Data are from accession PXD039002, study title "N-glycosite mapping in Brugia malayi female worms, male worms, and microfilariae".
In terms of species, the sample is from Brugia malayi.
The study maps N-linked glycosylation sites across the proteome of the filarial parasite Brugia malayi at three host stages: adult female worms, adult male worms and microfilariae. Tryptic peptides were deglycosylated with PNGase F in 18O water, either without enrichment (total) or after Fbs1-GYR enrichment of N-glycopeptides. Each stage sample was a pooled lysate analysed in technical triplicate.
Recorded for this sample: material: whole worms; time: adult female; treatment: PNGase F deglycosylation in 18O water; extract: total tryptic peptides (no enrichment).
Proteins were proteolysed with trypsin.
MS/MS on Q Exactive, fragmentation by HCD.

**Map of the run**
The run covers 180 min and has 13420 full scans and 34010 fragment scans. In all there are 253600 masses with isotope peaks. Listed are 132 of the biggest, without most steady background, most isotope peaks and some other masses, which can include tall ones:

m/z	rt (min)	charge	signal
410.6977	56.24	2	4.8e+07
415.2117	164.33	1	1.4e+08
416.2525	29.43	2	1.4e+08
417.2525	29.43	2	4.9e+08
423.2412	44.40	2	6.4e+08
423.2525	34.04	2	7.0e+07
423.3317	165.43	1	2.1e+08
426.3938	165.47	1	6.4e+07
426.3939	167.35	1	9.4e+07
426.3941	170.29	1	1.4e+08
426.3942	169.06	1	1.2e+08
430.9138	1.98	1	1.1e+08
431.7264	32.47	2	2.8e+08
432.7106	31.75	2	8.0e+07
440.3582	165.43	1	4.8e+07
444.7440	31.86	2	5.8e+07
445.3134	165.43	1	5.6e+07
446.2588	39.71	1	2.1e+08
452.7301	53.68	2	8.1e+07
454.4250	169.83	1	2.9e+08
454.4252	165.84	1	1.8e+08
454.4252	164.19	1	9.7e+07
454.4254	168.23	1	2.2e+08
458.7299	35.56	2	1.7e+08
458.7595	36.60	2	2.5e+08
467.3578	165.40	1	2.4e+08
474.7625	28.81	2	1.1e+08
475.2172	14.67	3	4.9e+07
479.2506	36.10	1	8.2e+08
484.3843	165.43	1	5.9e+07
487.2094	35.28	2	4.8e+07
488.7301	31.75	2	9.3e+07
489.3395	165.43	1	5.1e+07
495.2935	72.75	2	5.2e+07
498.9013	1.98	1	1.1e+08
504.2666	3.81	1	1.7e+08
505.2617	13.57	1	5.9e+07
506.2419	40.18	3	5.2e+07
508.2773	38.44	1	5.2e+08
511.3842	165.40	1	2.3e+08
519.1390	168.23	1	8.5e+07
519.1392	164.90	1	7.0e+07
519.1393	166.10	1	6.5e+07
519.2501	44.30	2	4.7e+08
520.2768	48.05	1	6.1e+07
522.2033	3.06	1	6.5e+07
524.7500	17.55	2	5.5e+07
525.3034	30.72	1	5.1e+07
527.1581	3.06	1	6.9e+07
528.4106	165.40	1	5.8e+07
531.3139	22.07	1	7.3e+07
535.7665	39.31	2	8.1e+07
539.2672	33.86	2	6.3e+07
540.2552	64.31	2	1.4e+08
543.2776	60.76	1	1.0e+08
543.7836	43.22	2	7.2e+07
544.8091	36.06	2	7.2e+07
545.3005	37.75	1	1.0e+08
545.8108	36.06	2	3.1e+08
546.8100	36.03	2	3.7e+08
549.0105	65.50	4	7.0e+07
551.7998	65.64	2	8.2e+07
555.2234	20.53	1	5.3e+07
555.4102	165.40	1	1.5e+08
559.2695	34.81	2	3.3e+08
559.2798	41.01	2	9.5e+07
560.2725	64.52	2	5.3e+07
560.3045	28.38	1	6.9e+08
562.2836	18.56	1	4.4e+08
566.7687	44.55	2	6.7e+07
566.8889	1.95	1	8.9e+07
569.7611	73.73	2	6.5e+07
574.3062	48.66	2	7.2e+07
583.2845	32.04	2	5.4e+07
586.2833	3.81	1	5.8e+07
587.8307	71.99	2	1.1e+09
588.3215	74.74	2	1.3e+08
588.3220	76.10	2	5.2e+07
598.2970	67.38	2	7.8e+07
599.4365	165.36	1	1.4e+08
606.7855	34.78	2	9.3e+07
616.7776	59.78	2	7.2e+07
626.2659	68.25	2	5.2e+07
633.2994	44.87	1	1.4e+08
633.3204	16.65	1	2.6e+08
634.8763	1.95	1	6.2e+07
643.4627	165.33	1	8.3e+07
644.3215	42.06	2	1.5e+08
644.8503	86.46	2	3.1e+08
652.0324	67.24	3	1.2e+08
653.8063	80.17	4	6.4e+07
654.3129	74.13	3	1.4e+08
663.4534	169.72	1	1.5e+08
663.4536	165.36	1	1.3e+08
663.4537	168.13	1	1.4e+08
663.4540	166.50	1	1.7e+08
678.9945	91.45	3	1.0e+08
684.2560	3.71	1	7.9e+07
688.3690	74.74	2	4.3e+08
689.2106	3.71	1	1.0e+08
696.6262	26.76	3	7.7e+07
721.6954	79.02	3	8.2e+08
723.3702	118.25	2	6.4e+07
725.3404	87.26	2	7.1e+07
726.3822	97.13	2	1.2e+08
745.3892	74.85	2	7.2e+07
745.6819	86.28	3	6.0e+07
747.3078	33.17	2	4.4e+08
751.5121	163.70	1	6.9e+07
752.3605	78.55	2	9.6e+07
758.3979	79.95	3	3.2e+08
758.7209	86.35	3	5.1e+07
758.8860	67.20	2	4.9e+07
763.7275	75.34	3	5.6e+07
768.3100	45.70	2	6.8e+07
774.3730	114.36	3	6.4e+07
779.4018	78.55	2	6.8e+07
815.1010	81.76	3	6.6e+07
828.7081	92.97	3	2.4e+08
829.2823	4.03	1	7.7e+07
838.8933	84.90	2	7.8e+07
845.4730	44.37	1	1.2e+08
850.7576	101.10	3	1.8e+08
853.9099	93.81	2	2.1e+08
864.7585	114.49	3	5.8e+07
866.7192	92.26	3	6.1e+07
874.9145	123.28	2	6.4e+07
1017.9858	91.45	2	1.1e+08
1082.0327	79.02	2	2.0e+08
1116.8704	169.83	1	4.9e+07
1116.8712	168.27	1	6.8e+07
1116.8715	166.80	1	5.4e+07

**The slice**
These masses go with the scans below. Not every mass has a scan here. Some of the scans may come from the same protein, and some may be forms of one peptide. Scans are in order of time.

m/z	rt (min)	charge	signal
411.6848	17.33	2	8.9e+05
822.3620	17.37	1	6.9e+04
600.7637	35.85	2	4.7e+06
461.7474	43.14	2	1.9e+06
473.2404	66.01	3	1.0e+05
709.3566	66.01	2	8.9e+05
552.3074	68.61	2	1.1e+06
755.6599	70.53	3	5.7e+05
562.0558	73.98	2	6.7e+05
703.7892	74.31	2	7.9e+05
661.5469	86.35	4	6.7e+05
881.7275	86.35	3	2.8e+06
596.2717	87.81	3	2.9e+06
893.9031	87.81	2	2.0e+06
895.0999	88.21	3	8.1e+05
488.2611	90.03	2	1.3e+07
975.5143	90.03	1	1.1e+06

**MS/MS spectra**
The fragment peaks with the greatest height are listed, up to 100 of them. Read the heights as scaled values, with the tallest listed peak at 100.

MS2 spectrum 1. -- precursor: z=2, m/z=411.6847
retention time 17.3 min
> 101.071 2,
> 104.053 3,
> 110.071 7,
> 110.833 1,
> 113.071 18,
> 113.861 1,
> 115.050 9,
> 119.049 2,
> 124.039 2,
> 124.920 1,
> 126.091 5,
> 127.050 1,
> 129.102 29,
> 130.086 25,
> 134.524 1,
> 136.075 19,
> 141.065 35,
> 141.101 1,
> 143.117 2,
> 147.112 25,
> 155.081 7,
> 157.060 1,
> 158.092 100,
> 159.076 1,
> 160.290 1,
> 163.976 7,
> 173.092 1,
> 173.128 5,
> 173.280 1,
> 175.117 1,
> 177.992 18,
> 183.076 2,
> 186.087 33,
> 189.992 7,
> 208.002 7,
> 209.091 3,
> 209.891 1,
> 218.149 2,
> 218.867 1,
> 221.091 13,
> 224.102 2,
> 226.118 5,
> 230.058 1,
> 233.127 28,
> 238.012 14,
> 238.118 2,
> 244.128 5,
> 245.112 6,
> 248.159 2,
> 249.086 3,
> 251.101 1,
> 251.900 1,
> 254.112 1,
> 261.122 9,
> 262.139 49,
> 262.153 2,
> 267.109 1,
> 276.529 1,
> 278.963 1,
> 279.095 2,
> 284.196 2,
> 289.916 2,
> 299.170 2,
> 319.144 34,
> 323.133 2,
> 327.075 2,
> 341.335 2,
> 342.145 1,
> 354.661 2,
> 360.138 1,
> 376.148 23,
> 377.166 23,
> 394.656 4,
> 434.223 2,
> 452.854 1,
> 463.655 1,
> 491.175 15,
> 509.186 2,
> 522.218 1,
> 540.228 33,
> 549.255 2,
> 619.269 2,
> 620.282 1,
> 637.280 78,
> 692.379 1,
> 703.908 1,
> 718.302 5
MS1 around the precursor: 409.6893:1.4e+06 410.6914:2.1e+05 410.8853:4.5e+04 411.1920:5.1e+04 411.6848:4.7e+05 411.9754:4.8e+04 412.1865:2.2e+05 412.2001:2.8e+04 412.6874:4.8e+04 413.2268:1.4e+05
Marked peaks: 147.112 is y1 +K | 262.139 is y2 +D | 377.166 is y3 +D | 540.228 is y4 +Y | 637.280 is y5 +P | 319.144 is y5^2 | 354.661 is y6^2 +A | 186.087 is b2 +NA | 129.102 is y1-18 | 130.086 is y1-17 | 244.128 is y2-18 | 245.112 is y2-17 | 360.138 is y3-17 | 522.218 is y4-18 | 619.269 is y5-18 | 158.092 is a2 | 233.127 is internal PY-28 | 251.101 is internal YD-28 | 261.122 is internal PY | 279.095 is internal YD | 376.148 is internal PYD | 491.175 is internal PYDD | 136.075 is imm. Y
Peptide call: NAPYDDK
Confidence: very strong

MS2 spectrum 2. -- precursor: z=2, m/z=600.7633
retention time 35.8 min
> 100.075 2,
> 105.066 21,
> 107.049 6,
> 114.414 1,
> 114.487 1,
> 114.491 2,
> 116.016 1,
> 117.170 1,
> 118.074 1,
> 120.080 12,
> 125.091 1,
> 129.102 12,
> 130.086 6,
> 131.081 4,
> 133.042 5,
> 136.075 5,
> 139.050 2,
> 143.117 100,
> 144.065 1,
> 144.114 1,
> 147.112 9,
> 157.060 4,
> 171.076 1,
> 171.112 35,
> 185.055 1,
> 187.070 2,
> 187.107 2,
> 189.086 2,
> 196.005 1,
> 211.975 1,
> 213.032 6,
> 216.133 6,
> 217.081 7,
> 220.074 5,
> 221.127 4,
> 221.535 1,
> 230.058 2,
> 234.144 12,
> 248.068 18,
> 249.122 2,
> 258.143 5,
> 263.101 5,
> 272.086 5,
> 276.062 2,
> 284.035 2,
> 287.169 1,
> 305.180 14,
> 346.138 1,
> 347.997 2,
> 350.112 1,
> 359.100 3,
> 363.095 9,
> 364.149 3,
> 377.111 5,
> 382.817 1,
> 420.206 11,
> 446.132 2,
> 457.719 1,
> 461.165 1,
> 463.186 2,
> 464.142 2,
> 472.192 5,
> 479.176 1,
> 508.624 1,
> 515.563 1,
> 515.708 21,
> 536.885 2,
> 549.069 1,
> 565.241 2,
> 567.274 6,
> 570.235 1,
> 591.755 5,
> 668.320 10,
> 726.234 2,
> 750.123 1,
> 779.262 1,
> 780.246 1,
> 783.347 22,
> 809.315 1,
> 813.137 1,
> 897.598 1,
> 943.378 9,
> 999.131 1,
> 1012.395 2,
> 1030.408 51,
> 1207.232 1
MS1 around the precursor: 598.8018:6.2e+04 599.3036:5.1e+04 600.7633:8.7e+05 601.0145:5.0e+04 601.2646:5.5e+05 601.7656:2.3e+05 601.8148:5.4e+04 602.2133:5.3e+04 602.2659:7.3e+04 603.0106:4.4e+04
Marked peaks: 147.112 is y1 +K | 234.144 is y2 +S | 305.180 is y3 +A | 420.206 is y4 +D | 567.274 is y5 +F | 668.320 is y6 +T | 783.347 is y7 +D | 943.378 is y8 +C(cam) | 472.192 is y8^2 | 1030.408 is y9 +S | 515.708 is y9^2 | 565.241 is y10^2 +V | 171.112 is b2 +AV | 258.143 is b3 +S | 129.102 is y1-18 | 130.086 is y1-17 | 216.133 is y2-18 | 287.169 is y3-18 | 463.186 is y8-18^2 | 1012.395 is y9-18 | 143.117 is a2 | 591.755 is p-18^2 | 187.070 is internal DA | 187.107 is internal VS | 189.086 is internal DT-28 | 217.081 is internal DT | 220.074 is internal SC(cam)-28 | 221.127 is internal TF-28 | 230.058 is internal SC(cam)-18 | 248.068 is internal SC(cam) | 249.122 is internal TF | 263.101 is internal FD | 276.062 is internal C(cam)D | 346.138 is internal DTF-18 | 359.100 is internal C(cam)DT-18 | 363.095 is internal SC(cam)D | 364.149 is internal DTF | 377.111 is internal C(cam)DT | 464.142 is internal SC(cam)DT | 479.176 is internal DTFD | 120.080 is imm. F | 133.042 is imm. C(cam)
Peptide call: AVSC(cam)DTFDASK
Confidence: very strong

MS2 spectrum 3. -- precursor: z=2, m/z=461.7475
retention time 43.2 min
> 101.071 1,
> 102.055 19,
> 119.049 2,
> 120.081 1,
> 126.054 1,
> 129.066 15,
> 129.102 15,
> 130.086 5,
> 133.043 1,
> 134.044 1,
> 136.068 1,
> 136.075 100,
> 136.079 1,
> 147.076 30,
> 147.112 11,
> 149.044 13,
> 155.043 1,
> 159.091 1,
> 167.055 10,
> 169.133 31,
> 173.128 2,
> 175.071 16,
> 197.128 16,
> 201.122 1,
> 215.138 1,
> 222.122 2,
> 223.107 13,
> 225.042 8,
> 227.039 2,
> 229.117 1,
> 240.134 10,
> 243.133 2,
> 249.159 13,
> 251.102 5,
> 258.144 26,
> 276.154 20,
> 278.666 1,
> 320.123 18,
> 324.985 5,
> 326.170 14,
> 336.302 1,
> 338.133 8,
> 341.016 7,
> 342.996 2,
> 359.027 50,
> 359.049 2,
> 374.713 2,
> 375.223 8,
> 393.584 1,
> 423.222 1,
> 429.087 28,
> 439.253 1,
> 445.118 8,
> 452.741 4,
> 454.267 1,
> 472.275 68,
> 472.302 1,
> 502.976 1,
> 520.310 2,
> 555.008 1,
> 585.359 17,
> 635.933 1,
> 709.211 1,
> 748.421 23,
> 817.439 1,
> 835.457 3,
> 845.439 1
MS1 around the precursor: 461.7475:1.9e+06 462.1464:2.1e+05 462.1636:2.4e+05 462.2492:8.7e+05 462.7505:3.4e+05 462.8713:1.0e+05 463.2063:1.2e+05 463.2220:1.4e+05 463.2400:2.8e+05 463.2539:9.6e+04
Marked peaks: 147.112 is y1 +K | 276.154 is y2 +E | 375.223 is y3 +V | 472.275 is y4 +P | 585.359 is y5 +I | 748.421 is y6 +Y | 374.713 is y6^2 | 835.457 is y7 +S | 175.071 is b2 +SS | 338.133 is b3 +Y | 129.102 is y1-18 | 130.086 is y1-17 | 258.144 is y2-18 | 454.267 is y4-18 | 817.439 is y7-18 | 320.123 is b3-18 | 147.076 is a2 | 452.741 is p-18^2 | 169.133 is internal PV-28 | 197.128 is internal PV | 201.122 is internal VE-28 | 223.107 is internal SY-28 | 229.117 is internal VE | 251.102 is internal SY | 326.170 is internal PVE | 439.253 is internal IPVE | 102.055 is imm. E | 136.075 is imm. Y
Peptide call: SSYIPVEK
Confidence: very strong

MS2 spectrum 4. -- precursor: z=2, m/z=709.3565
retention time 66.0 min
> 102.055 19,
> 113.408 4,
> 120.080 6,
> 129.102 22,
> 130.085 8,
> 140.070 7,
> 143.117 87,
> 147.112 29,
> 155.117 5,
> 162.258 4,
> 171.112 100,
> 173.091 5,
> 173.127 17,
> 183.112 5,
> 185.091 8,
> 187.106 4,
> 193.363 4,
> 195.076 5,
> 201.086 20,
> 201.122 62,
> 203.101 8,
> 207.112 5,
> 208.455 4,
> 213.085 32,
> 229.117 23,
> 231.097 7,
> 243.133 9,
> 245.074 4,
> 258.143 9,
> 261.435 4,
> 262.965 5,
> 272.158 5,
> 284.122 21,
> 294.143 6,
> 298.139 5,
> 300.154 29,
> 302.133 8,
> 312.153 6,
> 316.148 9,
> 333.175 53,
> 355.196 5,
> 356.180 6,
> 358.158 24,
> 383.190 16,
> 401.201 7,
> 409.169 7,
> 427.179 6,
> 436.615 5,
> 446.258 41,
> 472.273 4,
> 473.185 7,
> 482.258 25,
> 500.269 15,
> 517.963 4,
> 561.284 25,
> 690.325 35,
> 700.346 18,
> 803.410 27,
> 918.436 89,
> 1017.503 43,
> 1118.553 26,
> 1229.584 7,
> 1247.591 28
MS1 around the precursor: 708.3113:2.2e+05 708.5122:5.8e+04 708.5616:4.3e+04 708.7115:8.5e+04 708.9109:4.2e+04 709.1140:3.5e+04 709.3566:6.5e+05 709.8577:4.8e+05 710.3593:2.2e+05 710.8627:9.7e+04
Marked peaks: 147.112 is y1 +K | 333.175 is y3 +GE | 446.258 is y4 +I | 561.284 is y5 +D | 690.325 is y6 +E | 803.410 is y7 +L | 918.436 is y8 +D | 1017.503 is y9 +V | 1118.553 is y10 +T | 1247.591 is y11 +E | 171.112 is b2 +VA | 300.154 is b3 +E | 401.201 is b4 +T | 500.269 is b5 +V | 129.102 is y1-18 | 130.085 is y1-17 | 258.143 is y2-18 | 316.148 is y3-17 | 1229.584 is y11-18 | 383.190 is b4-18 | 482.258 is b5-18 | 143.117 is a2 | 272.158 is a3 | 472.273 is a5 | 700.346 is p-18^2 | 173.091 is internal AE-28 | 173.127 is internal TV-28 | 183.112 is internal TV-18 | 201.086 is internal AE | 201.122 is internal TV | 203.101 is internal ET-28 | 213.085 is internal ET-18 | 229.117 is internal DL | 231.097 is internal ET | 243.133 is internal LE | 245.074 is internal ED | 284.122 is internal AET-18 | 302.133 is internal AET | 358.158 is internal DLE | 473.185 is internal DLED | 102.055 is imm. E
Peptide call: VAETVDLEDIGEK
Confidence: very strong

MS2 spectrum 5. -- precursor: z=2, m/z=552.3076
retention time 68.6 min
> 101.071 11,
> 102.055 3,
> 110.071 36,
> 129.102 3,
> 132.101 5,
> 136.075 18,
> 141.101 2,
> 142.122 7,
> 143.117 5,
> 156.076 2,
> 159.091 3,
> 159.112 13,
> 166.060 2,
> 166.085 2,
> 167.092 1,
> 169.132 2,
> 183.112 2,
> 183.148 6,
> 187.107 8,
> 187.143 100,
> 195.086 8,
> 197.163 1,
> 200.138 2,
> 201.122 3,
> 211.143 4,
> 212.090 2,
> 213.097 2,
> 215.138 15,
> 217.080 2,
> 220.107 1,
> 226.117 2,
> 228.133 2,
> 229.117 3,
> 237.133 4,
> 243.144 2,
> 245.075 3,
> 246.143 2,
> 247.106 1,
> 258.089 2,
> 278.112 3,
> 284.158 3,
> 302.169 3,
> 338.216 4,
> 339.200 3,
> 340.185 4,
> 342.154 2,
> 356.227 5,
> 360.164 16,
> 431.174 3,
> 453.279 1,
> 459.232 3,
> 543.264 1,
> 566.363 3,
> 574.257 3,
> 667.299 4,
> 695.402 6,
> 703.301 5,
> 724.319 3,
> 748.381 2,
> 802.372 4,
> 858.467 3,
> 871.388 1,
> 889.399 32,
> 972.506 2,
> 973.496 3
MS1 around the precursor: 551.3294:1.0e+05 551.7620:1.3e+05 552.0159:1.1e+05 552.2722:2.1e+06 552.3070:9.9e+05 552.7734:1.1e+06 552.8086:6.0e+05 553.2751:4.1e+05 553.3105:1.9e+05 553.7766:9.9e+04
Marked peaks: 132.101 is y1 +L | 246.143 is y2 +N | 748.381 is y6 | 243.144 is b2 +KN | 356.227 is b3 +L | 453.279 is b4 +P | 566.363 is b5 +I | 695.402 is b6 +E | 858.467 is b7 +Y | 972.506 is b8 +N | 228.133 is y2-18 | 229.117 is y2-17 | 226.117 is b2-17 | 338.216 is b3-18 | 339.200 is b3-17 | 102.055 is imm. E | 136.075 is imm. Y
Peptide call: KNLPIEYNL
Confidence: strong

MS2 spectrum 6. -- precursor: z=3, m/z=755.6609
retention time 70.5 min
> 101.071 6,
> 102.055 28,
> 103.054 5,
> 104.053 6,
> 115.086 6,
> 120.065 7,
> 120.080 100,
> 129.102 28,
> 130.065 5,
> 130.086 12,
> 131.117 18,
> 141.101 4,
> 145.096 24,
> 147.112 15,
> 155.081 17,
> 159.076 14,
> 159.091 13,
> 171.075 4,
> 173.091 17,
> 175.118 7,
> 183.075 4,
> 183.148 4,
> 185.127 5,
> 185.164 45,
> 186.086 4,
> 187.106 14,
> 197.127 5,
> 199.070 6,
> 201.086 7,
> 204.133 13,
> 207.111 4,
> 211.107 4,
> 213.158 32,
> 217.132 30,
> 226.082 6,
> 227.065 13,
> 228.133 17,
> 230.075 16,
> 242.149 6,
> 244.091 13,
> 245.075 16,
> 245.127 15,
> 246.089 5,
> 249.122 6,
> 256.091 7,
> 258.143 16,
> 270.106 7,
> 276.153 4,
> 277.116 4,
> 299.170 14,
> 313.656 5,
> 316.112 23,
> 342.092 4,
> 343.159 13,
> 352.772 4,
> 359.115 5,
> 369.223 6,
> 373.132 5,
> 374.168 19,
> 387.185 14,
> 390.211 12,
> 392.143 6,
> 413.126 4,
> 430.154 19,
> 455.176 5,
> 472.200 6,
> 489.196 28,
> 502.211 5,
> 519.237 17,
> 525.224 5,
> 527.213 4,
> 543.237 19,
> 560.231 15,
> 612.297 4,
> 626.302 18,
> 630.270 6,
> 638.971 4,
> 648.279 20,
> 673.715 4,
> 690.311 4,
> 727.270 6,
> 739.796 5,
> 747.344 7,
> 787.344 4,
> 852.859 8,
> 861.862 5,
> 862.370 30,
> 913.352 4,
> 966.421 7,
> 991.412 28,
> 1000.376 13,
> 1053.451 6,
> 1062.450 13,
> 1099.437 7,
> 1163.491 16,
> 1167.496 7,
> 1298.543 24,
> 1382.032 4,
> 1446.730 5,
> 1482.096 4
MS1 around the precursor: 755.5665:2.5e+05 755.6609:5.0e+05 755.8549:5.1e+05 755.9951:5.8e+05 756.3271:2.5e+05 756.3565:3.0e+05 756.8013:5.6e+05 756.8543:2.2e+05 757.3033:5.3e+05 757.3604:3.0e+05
Marked peaks: 147.112 is y1 +K | 276.153 is y2 +E | 519.237 is y4 +NE | 648.279 is y5 +E | 747.344 is y6 +V | 862.370 is y7 +D | 991.412 is y8 +E | 1062.450 is y9 +A | 1163.491 is y10 +T | 739.796 is y13^2 +EDA | 861.862 is y15^2 +PF | 228.133 is b2 +IN | 343.159 is b3 +D | 472.200 is b4 +E | 543.237 is b5 +A | 129.102 is y1-18 | 130.086 is y1-17 | 258.143 is y2-18 | 130.065 is y2-17^2 | 387.185 is y3-18 | 502.211 is y4-17 | 630.270 is y5-18 | 852.859 is y15-18^2 | 211.107 is b2-17 | 455.176 is b4-17 | 525.224 is b5-18 | 316.112 is internal DEA | 359.115 is internal NDE | 373.132 is internal ENE | 374.168 is internal PFE | 392.143 is internal FED | 430.154 is internal NDEA | 489.196 is internal PFED | 560.231 is internal PFEDA | 102.055 is imm. E | 120.080 is imm. F
Peptide call: INDEAPFEDATAEDVENEEK
Confidence: very strong

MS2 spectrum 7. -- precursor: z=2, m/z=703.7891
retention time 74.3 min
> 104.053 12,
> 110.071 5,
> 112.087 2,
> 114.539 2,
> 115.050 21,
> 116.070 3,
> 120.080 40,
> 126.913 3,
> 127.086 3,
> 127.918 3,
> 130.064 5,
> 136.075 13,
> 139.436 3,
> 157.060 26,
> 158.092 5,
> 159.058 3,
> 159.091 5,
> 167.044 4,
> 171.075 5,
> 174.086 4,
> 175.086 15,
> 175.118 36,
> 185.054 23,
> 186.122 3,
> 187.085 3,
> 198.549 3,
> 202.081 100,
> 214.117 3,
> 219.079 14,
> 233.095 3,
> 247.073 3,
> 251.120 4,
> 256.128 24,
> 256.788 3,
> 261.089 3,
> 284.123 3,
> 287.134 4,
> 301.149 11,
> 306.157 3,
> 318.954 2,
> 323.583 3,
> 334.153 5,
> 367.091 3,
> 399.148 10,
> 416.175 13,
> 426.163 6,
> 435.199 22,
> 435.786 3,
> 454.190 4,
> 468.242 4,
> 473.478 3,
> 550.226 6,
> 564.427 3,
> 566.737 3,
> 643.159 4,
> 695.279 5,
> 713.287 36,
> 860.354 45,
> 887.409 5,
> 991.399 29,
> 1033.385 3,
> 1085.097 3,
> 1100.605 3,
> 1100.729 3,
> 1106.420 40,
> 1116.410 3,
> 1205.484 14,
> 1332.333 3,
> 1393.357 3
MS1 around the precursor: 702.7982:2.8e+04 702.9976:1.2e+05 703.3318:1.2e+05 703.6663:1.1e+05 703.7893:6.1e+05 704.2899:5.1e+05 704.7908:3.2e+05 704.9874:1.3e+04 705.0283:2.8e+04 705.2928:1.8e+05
Marked peaks: 175.118 is y1 +R | 435.199 is y3 +ME | 550.226 is y4 +D | 713.287 is y5 +Y | 860.354 is y6 +F | 991.399 is y7 +M | 1106.420 is y8 +D | 1205.484 is y9 +V | 202.081 is b2 +SN | 301.149 is b3 +V | 416.175 is b4 +D | 158.092 is y1-17 | 287.134 is y2-17 | 185.054 is b2-17 | 284.123 is b3-17 | 399.148 is b4-17 | 174.086 is a2 | 695.279 is p-17^2 | 186.122 is internal NV-28 | 214.117 is internal NV | 219.079 is internal DM-28 | 233.095 is internal ME-28 | 247.073 is internal DM | 261.089 is internal ME | 426.163 is internal FYD | 104.053 is imm. M | 112.087 is imm. R-17 | 120.080 is imm. F | 136.075 is imm. Y
Peptide call: SNVDMFYDMER
Confidence: very strong

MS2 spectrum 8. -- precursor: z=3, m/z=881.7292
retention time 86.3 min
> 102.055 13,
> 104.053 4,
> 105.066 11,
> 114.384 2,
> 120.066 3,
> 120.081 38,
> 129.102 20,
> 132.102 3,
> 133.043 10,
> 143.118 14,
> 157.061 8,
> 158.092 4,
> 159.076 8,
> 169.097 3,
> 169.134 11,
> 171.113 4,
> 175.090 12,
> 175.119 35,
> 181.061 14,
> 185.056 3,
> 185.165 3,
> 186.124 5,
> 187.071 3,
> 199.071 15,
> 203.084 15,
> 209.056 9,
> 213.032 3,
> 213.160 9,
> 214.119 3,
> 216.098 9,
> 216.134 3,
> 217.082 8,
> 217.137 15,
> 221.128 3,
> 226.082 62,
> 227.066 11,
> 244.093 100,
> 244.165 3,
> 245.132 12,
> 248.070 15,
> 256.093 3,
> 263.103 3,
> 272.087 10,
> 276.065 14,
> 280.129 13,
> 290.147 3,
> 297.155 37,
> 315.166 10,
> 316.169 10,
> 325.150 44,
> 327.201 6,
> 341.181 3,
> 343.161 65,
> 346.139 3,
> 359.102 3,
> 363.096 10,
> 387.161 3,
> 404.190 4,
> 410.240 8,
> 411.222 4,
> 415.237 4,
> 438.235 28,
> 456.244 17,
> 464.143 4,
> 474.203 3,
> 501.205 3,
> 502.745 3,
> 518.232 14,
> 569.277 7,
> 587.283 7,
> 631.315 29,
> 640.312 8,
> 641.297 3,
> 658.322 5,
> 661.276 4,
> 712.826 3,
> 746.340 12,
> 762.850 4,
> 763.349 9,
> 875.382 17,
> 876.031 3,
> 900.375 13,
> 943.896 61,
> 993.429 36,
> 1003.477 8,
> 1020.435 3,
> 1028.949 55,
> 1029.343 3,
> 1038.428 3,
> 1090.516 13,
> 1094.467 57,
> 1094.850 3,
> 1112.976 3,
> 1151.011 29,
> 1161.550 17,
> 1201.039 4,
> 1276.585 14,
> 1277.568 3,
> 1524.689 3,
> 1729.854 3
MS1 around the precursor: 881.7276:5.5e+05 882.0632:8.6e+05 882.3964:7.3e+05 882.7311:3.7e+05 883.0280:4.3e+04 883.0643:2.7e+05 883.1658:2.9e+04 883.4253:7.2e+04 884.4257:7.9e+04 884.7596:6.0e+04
Marked peaks: 175.119 is y1 +R | 290.147 is y2 +D | 404.190 is y3 +N | 518.232 is y4 +N | 631.315 is y5 +I | 746.340 is y6 +D | 875.382 is y7 +E | 1003.477 is y8 +K | 1090.516 is y9 +S | 1161.550 is y10 +A | 1276.585 is y11 +D | 1524.689 is y13 +TF | 762.850 is y13^2 | 900.375 is y15^2 +C(cam)D | 943.896 is y16^2 +S | 993.429 is y17^2 +V | 1028.949 is y18^2 +A | 1094.467 is y19^2 +M | 1151.011 is y20^2 +L | 244.093 is b2 +EN | 343.161 is b3 +V | 456.244 is b4 +L | 587.283 is b5 +M | 658.322 is b6 +A | 158.092 is y1-17 | 387.161 is y3-17 | 501.205 is y4-17 | 1020.435 is y18-17^2 | 226.082 is b2-18 | 227.066 is b2-17 | 325.150 is b3-18 | 438.235 is b4-18 | 569.277 is b5-18 | 640.312 is b6-18 | 641.297 is b6-17 | 102.055 is a1 | 216.098 is a2 | 315.166 is a3 | 143.118 is internal AV-28 | 159.076 is internal AS | 171.113 is internal AV | 175.090 is internal MA-28 | 185.165 is internal VL-28 | 186.124 is internal NV-28 | 187.071 is internal DA | 199.071 is internal DT-18 | 203.084 is internal MA | 213.160 is internal VL | 214.119 is internal NV | 216.134 is internal SK | 217.082 is internal DT | 217.137 is internal LM-28 | 245.132 is internal LM | 248.070 is internal SC(cam) | 263.103 is internal FD | 276.065 is internal C(cam)D | 316.169 is internal LMA | 327.201 is internal NVL | 363.096 is internal SC(cam)D | 415.237 is internal VLMA | 464.143 is internal SC(cam)DT | 104.053 is imm. M | 120.081 is imm. F | 133.043 is imm. C(cam)
Peptide call: ENVLMAVSC(cam)DTFDASKEDINNDR
Confidence: very strong

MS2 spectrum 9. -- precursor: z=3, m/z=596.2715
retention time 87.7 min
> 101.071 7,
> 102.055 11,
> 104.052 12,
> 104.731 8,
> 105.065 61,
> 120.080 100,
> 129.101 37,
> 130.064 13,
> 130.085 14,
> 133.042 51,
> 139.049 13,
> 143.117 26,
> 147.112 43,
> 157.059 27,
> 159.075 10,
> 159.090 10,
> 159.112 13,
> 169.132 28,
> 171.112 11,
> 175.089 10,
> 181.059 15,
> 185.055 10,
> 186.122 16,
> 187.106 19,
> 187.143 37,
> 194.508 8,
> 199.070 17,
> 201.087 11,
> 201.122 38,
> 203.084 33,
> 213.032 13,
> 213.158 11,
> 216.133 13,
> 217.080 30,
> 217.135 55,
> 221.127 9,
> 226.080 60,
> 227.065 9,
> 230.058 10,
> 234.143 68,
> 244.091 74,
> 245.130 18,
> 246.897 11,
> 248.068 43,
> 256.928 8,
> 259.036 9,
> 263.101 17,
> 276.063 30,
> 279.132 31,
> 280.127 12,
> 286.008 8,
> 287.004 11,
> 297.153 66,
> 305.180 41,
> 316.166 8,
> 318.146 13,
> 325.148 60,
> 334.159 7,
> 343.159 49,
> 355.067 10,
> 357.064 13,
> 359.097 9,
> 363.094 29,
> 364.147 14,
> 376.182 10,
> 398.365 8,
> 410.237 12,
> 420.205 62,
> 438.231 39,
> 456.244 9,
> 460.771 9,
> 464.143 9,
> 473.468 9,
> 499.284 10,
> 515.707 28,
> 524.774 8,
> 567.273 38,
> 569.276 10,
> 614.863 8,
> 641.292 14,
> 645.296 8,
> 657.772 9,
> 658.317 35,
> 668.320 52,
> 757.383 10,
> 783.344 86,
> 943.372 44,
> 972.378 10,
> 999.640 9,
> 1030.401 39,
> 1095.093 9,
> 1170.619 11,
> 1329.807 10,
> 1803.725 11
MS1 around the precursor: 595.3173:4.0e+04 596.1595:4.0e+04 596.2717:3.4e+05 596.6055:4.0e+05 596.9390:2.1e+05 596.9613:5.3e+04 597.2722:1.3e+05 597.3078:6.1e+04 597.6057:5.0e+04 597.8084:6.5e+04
Against scan 2, this peptide measures about 586.28 Da heavier. Recurring here: scan 2's y3, y4, y5, y6, y7, y8, y9 and y9^2. Moved by the same mass: that scan's b2 to 757.383 (b7 here).
Marked peaks: 147.112 is y1 +K | 234.143 is y2 +S | 305.180 is y3 +A | 420.205 is y4 +D | 567.273 is y5 +F | 668.320 is y6 +T | 783.344 is y7 +D | 943.372 is y8 +C(cam) | 1030.401 is y9 +S | 515.707 is y9^2 | 244.091 is b2 +EN | 343.159 is b3 +V | 456.244 is b4 +L | 658.317 is b6 +MA | 757.383 is b7 +V | 129.101 is y1-18 | 130.085 is y1-17 | 216.133 is y2-18 | 226.080 is b2-18 | 227.065 is b2-17 | 325.148 is b3-18 | 438.231 is b4-18 | 569.276 is b5-18 | 641.292 is b6-17 | 102.055 is a1 | 143.117 is internal AV-28 | 159.075 is internal AS | 159.112 is internal VS-28 | 171.112 is internal AV | 175.089 is internal MA-28 | 187.106 is internal VS | 199.070 is internal DT-18 | 203.084 is internal MA | 213.158 is internal VL | 217.080 is internal DT | 217.135 is internal LM-28 | 230.058 is internal SC(cam)-18 | 245.130 is internal LM | 248.068 is internal SC(cam) | 263.101 is internal FD | 276.063 is internal C(cam)D | 316.166 is internal LMA | 363.094 is internal SC(cam)D | 364.147 is internal DTF | 464.143 is internal SC(cam)DT | 104.052 is imm. M | 120.080 is imm. F | 133.042 is imm. C(cam)
Peptide call: ENVLMAVSC(cam)DTFDASK
Confidence: very strong

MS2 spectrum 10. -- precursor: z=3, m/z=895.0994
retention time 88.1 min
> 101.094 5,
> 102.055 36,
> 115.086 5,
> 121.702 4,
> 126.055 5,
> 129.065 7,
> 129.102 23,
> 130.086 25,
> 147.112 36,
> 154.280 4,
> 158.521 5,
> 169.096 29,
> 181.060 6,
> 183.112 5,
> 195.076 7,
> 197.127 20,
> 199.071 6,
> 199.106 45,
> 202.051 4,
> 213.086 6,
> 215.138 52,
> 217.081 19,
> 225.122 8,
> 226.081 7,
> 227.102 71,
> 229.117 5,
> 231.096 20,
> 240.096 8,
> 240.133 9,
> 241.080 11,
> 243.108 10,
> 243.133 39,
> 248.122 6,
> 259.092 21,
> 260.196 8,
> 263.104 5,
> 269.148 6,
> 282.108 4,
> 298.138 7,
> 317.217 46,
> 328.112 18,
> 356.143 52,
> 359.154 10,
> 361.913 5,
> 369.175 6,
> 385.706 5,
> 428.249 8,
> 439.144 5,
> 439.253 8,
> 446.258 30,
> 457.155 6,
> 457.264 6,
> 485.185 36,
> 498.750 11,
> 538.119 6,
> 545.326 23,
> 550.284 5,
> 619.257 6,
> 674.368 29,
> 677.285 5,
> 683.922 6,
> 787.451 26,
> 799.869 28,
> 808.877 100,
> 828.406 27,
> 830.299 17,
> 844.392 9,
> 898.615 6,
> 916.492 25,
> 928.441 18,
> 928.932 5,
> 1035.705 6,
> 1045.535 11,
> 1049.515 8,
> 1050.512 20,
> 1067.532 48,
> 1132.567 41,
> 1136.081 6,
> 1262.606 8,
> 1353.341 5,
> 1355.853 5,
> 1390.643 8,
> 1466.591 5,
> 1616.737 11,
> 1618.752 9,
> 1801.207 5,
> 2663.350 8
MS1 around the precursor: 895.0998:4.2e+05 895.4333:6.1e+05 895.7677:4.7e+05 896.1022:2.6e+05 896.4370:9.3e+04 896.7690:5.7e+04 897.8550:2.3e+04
Marked peaks: 147.112 is y1 +K | 260.196 is y2 +L | 317.217 is y3 +G | 446.258 is y4 +E | 545.326 is y5 +V | 674.368 is y6 +E | 787.451 is y7 +L | 916.492 is y8 +E | 1045.535 is y9 +E | 1132.567 is y10 +S | 1390.643 is y12 +EE | 1616.737 is y14 +PE | 808.877 is y14^2 | 844.392 is y15^2 +A | 928.441 is y17^2 +PA | 243.133 is b2 +EL | 457.264 is b4 +LT | 828.406 is b7 +EQN | 1067.532 is b10 +PAA | 129.102 is y1-18 | 130.086 is y1-17 | 428.249 is y4-18 | 799.869 is y14-18^2 | 225.122 is b2-18 | 439.253 is b4-18 | 1049.515 is b10-18 | 1050.512 is b10-17 | 102.055 is a1 | 215.138 is a2 | 169.096 is internal PA | 199.071 is internal ES-18 | 199.106 is internal PE-28 | 213.086 is internal TE-18 | 217.081 is internal ES | 227.102 is internal PE | 229.117 is internal EV | 231.096 is internal TE | 240.133 is internal PAA | 241.080 is internal EE-18 | 243.108 is internal QN | 259.092 is internal EE | 298.138 is internal APE | 356.143 is internal PEE | 359.154 is internal TEQ | 369.175 is internal AAPE | 485.185 is internal PEEE
Peptide call: ELLTEQNPAAPEEESEELEVEGLK
Confidence: very strong

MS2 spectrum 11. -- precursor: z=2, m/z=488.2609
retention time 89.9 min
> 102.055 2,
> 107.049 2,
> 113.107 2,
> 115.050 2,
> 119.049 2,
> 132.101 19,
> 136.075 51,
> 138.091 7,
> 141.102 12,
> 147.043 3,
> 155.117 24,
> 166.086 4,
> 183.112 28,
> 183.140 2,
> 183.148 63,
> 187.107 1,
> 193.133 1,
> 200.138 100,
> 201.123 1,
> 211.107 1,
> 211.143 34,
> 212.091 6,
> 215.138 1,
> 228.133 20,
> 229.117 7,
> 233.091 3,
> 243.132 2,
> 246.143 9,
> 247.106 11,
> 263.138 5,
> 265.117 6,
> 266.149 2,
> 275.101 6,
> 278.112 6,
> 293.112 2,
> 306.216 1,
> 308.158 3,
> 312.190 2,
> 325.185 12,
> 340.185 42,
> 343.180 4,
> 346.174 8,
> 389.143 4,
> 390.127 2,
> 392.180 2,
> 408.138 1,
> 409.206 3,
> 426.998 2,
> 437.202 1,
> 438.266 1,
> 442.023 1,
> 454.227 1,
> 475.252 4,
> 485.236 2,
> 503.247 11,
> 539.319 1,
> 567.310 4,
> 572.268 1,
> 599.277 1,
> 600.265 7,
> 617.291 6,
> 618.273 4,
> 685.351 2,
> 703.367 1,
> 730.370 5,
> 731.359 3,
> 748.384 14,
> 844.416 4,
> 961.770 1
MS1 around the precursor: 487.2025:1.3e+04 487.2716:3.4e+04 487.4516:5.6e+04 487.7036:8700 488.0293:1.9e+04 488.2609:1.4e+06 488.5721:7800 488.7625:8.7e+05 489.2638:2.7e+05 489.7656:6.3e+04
Relative to scan 5, this peptide measures about 128.09 Da lighter. Shared peaks include scan 5's y1, y2 and y6. Moved by the same mass: that scan's b3 to 228.133 (b2 here), b4 to 325.185 (b3 here), b5 to 438.266 (b4 here), b6 to 567.310 (b5 here), b7 to 730.370 (b6 here).
Marked peaks: 132.101 is y1 +L | 246.143 is y2 +N | 409.206 is y3 +Y | 748.384 is y6 +PIE | 228.133 is b2 +NL | 325.185 is b3 +P | 438.266 is b4 +I | 567.310 is b5 +E | 730.370 is b6 +Y | 844.416 is b7 +N | 229.117 is y2-17 | 392.180 is y3-17 | 731.359 is y6-17 | 211.107 is b2-17 | 308.158 is b3-17 | 200.138 is a2 | 539.319 is a5 | 183.148 is internal LP-28 | 211.143 is internal LP | 215.138 is internal IE-28 | 243.132 is internal IE | 265.117 is internal EY-28 | 275.101 is internal EY-18 | 278.112 is internal YN | 293.112 is internal EY | 340.185 is internal PIE | 503.247 is internal PIEY | 617.291 is internal PIEYN | 102.055 is imm. E | 136.075 is imm. Y
Peptide call: NLPIEYNL
Confidence: very strong

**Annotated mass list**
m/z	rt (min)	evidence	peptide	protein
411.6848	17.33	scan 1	NAPYDDK	Major sperm protein (A0A0J9XNX3)
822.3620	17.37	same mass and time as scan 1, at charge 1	NAPYDDK	Major sperm protein (A0A0J9XNX3)
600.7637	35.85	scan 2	AVSC(cam)DTFDASK	Major sperm protein (A0A0J9XNX3)
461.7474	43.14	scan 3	SSYIPVEK	Bm5950, isoform a (A0A0J9XPZ5)
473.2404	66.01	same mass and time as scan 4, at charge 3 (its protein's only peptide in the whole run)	VAETVDLEDIGEK	bma-cisd-1 (rests on one peptide)
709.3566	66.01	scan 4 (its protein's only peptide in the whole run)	VAETVDLEDIGEK	bma-cisd-1 (rests on one peptide)
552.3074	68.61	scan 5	KNLPIEYNL	Major sperm protein (A0A0J9XNX3)
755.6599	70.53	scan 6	INDEAPFEDATAEDVENEEK	Bm5950, isoform a (A0A0J9XPZ5)
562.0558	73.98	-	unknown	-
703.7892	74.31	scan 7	SNVDMFYDMER	Bm5950, isoform a (A0A0J9XPZ5)
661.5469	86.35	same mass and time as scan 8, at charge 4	ENVLMAVSC(cam)DTFDASKEDINNDR	Major sperm protein (A0A0J9XNX3)
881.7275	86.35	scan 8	ENVLMAVSC(cam)DTFDASKEDINNDR	Major sperm protein (A0A0J9XNX3)
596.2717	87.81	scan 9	ENVLMAVSC(cam)DTFDASK	Major sperm protein (A0A0J9XNX3)
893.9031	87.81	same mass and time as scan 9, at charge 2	ENVLMAVSC(cam)DTFDASK	Major sperm protein (A0A0J9XNX3)
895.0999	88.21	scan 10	ELLTEQNPAAPEEESEELEVEGLK	Bm5950, isoform a (A0A0J9XPZ5)
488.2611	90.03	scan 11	NLPIEYNL	Major sperm protein (A0A0J9XNX3)
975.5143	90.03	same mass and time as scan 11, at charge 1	NLPIEYNL	Major sperm protein (A0A0J9XNX3)

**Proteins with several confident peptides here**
- Scans 1, 2, 5, 8, 9 and 11: 6 peptides of Major sperm protein (Bm5772, A0A0J9XNX3). These scans cover residues 21-27, 67-89 and 119-127 of its 127 residues.
- Scans 3, 6, 7 and 10: 4 peptides of Bm5950, isoform a (Bm5950, A0A0J9XPZ5). These scans cover residues 254-277, 649-668, 747-754 and 903-913 of its 1018 residues.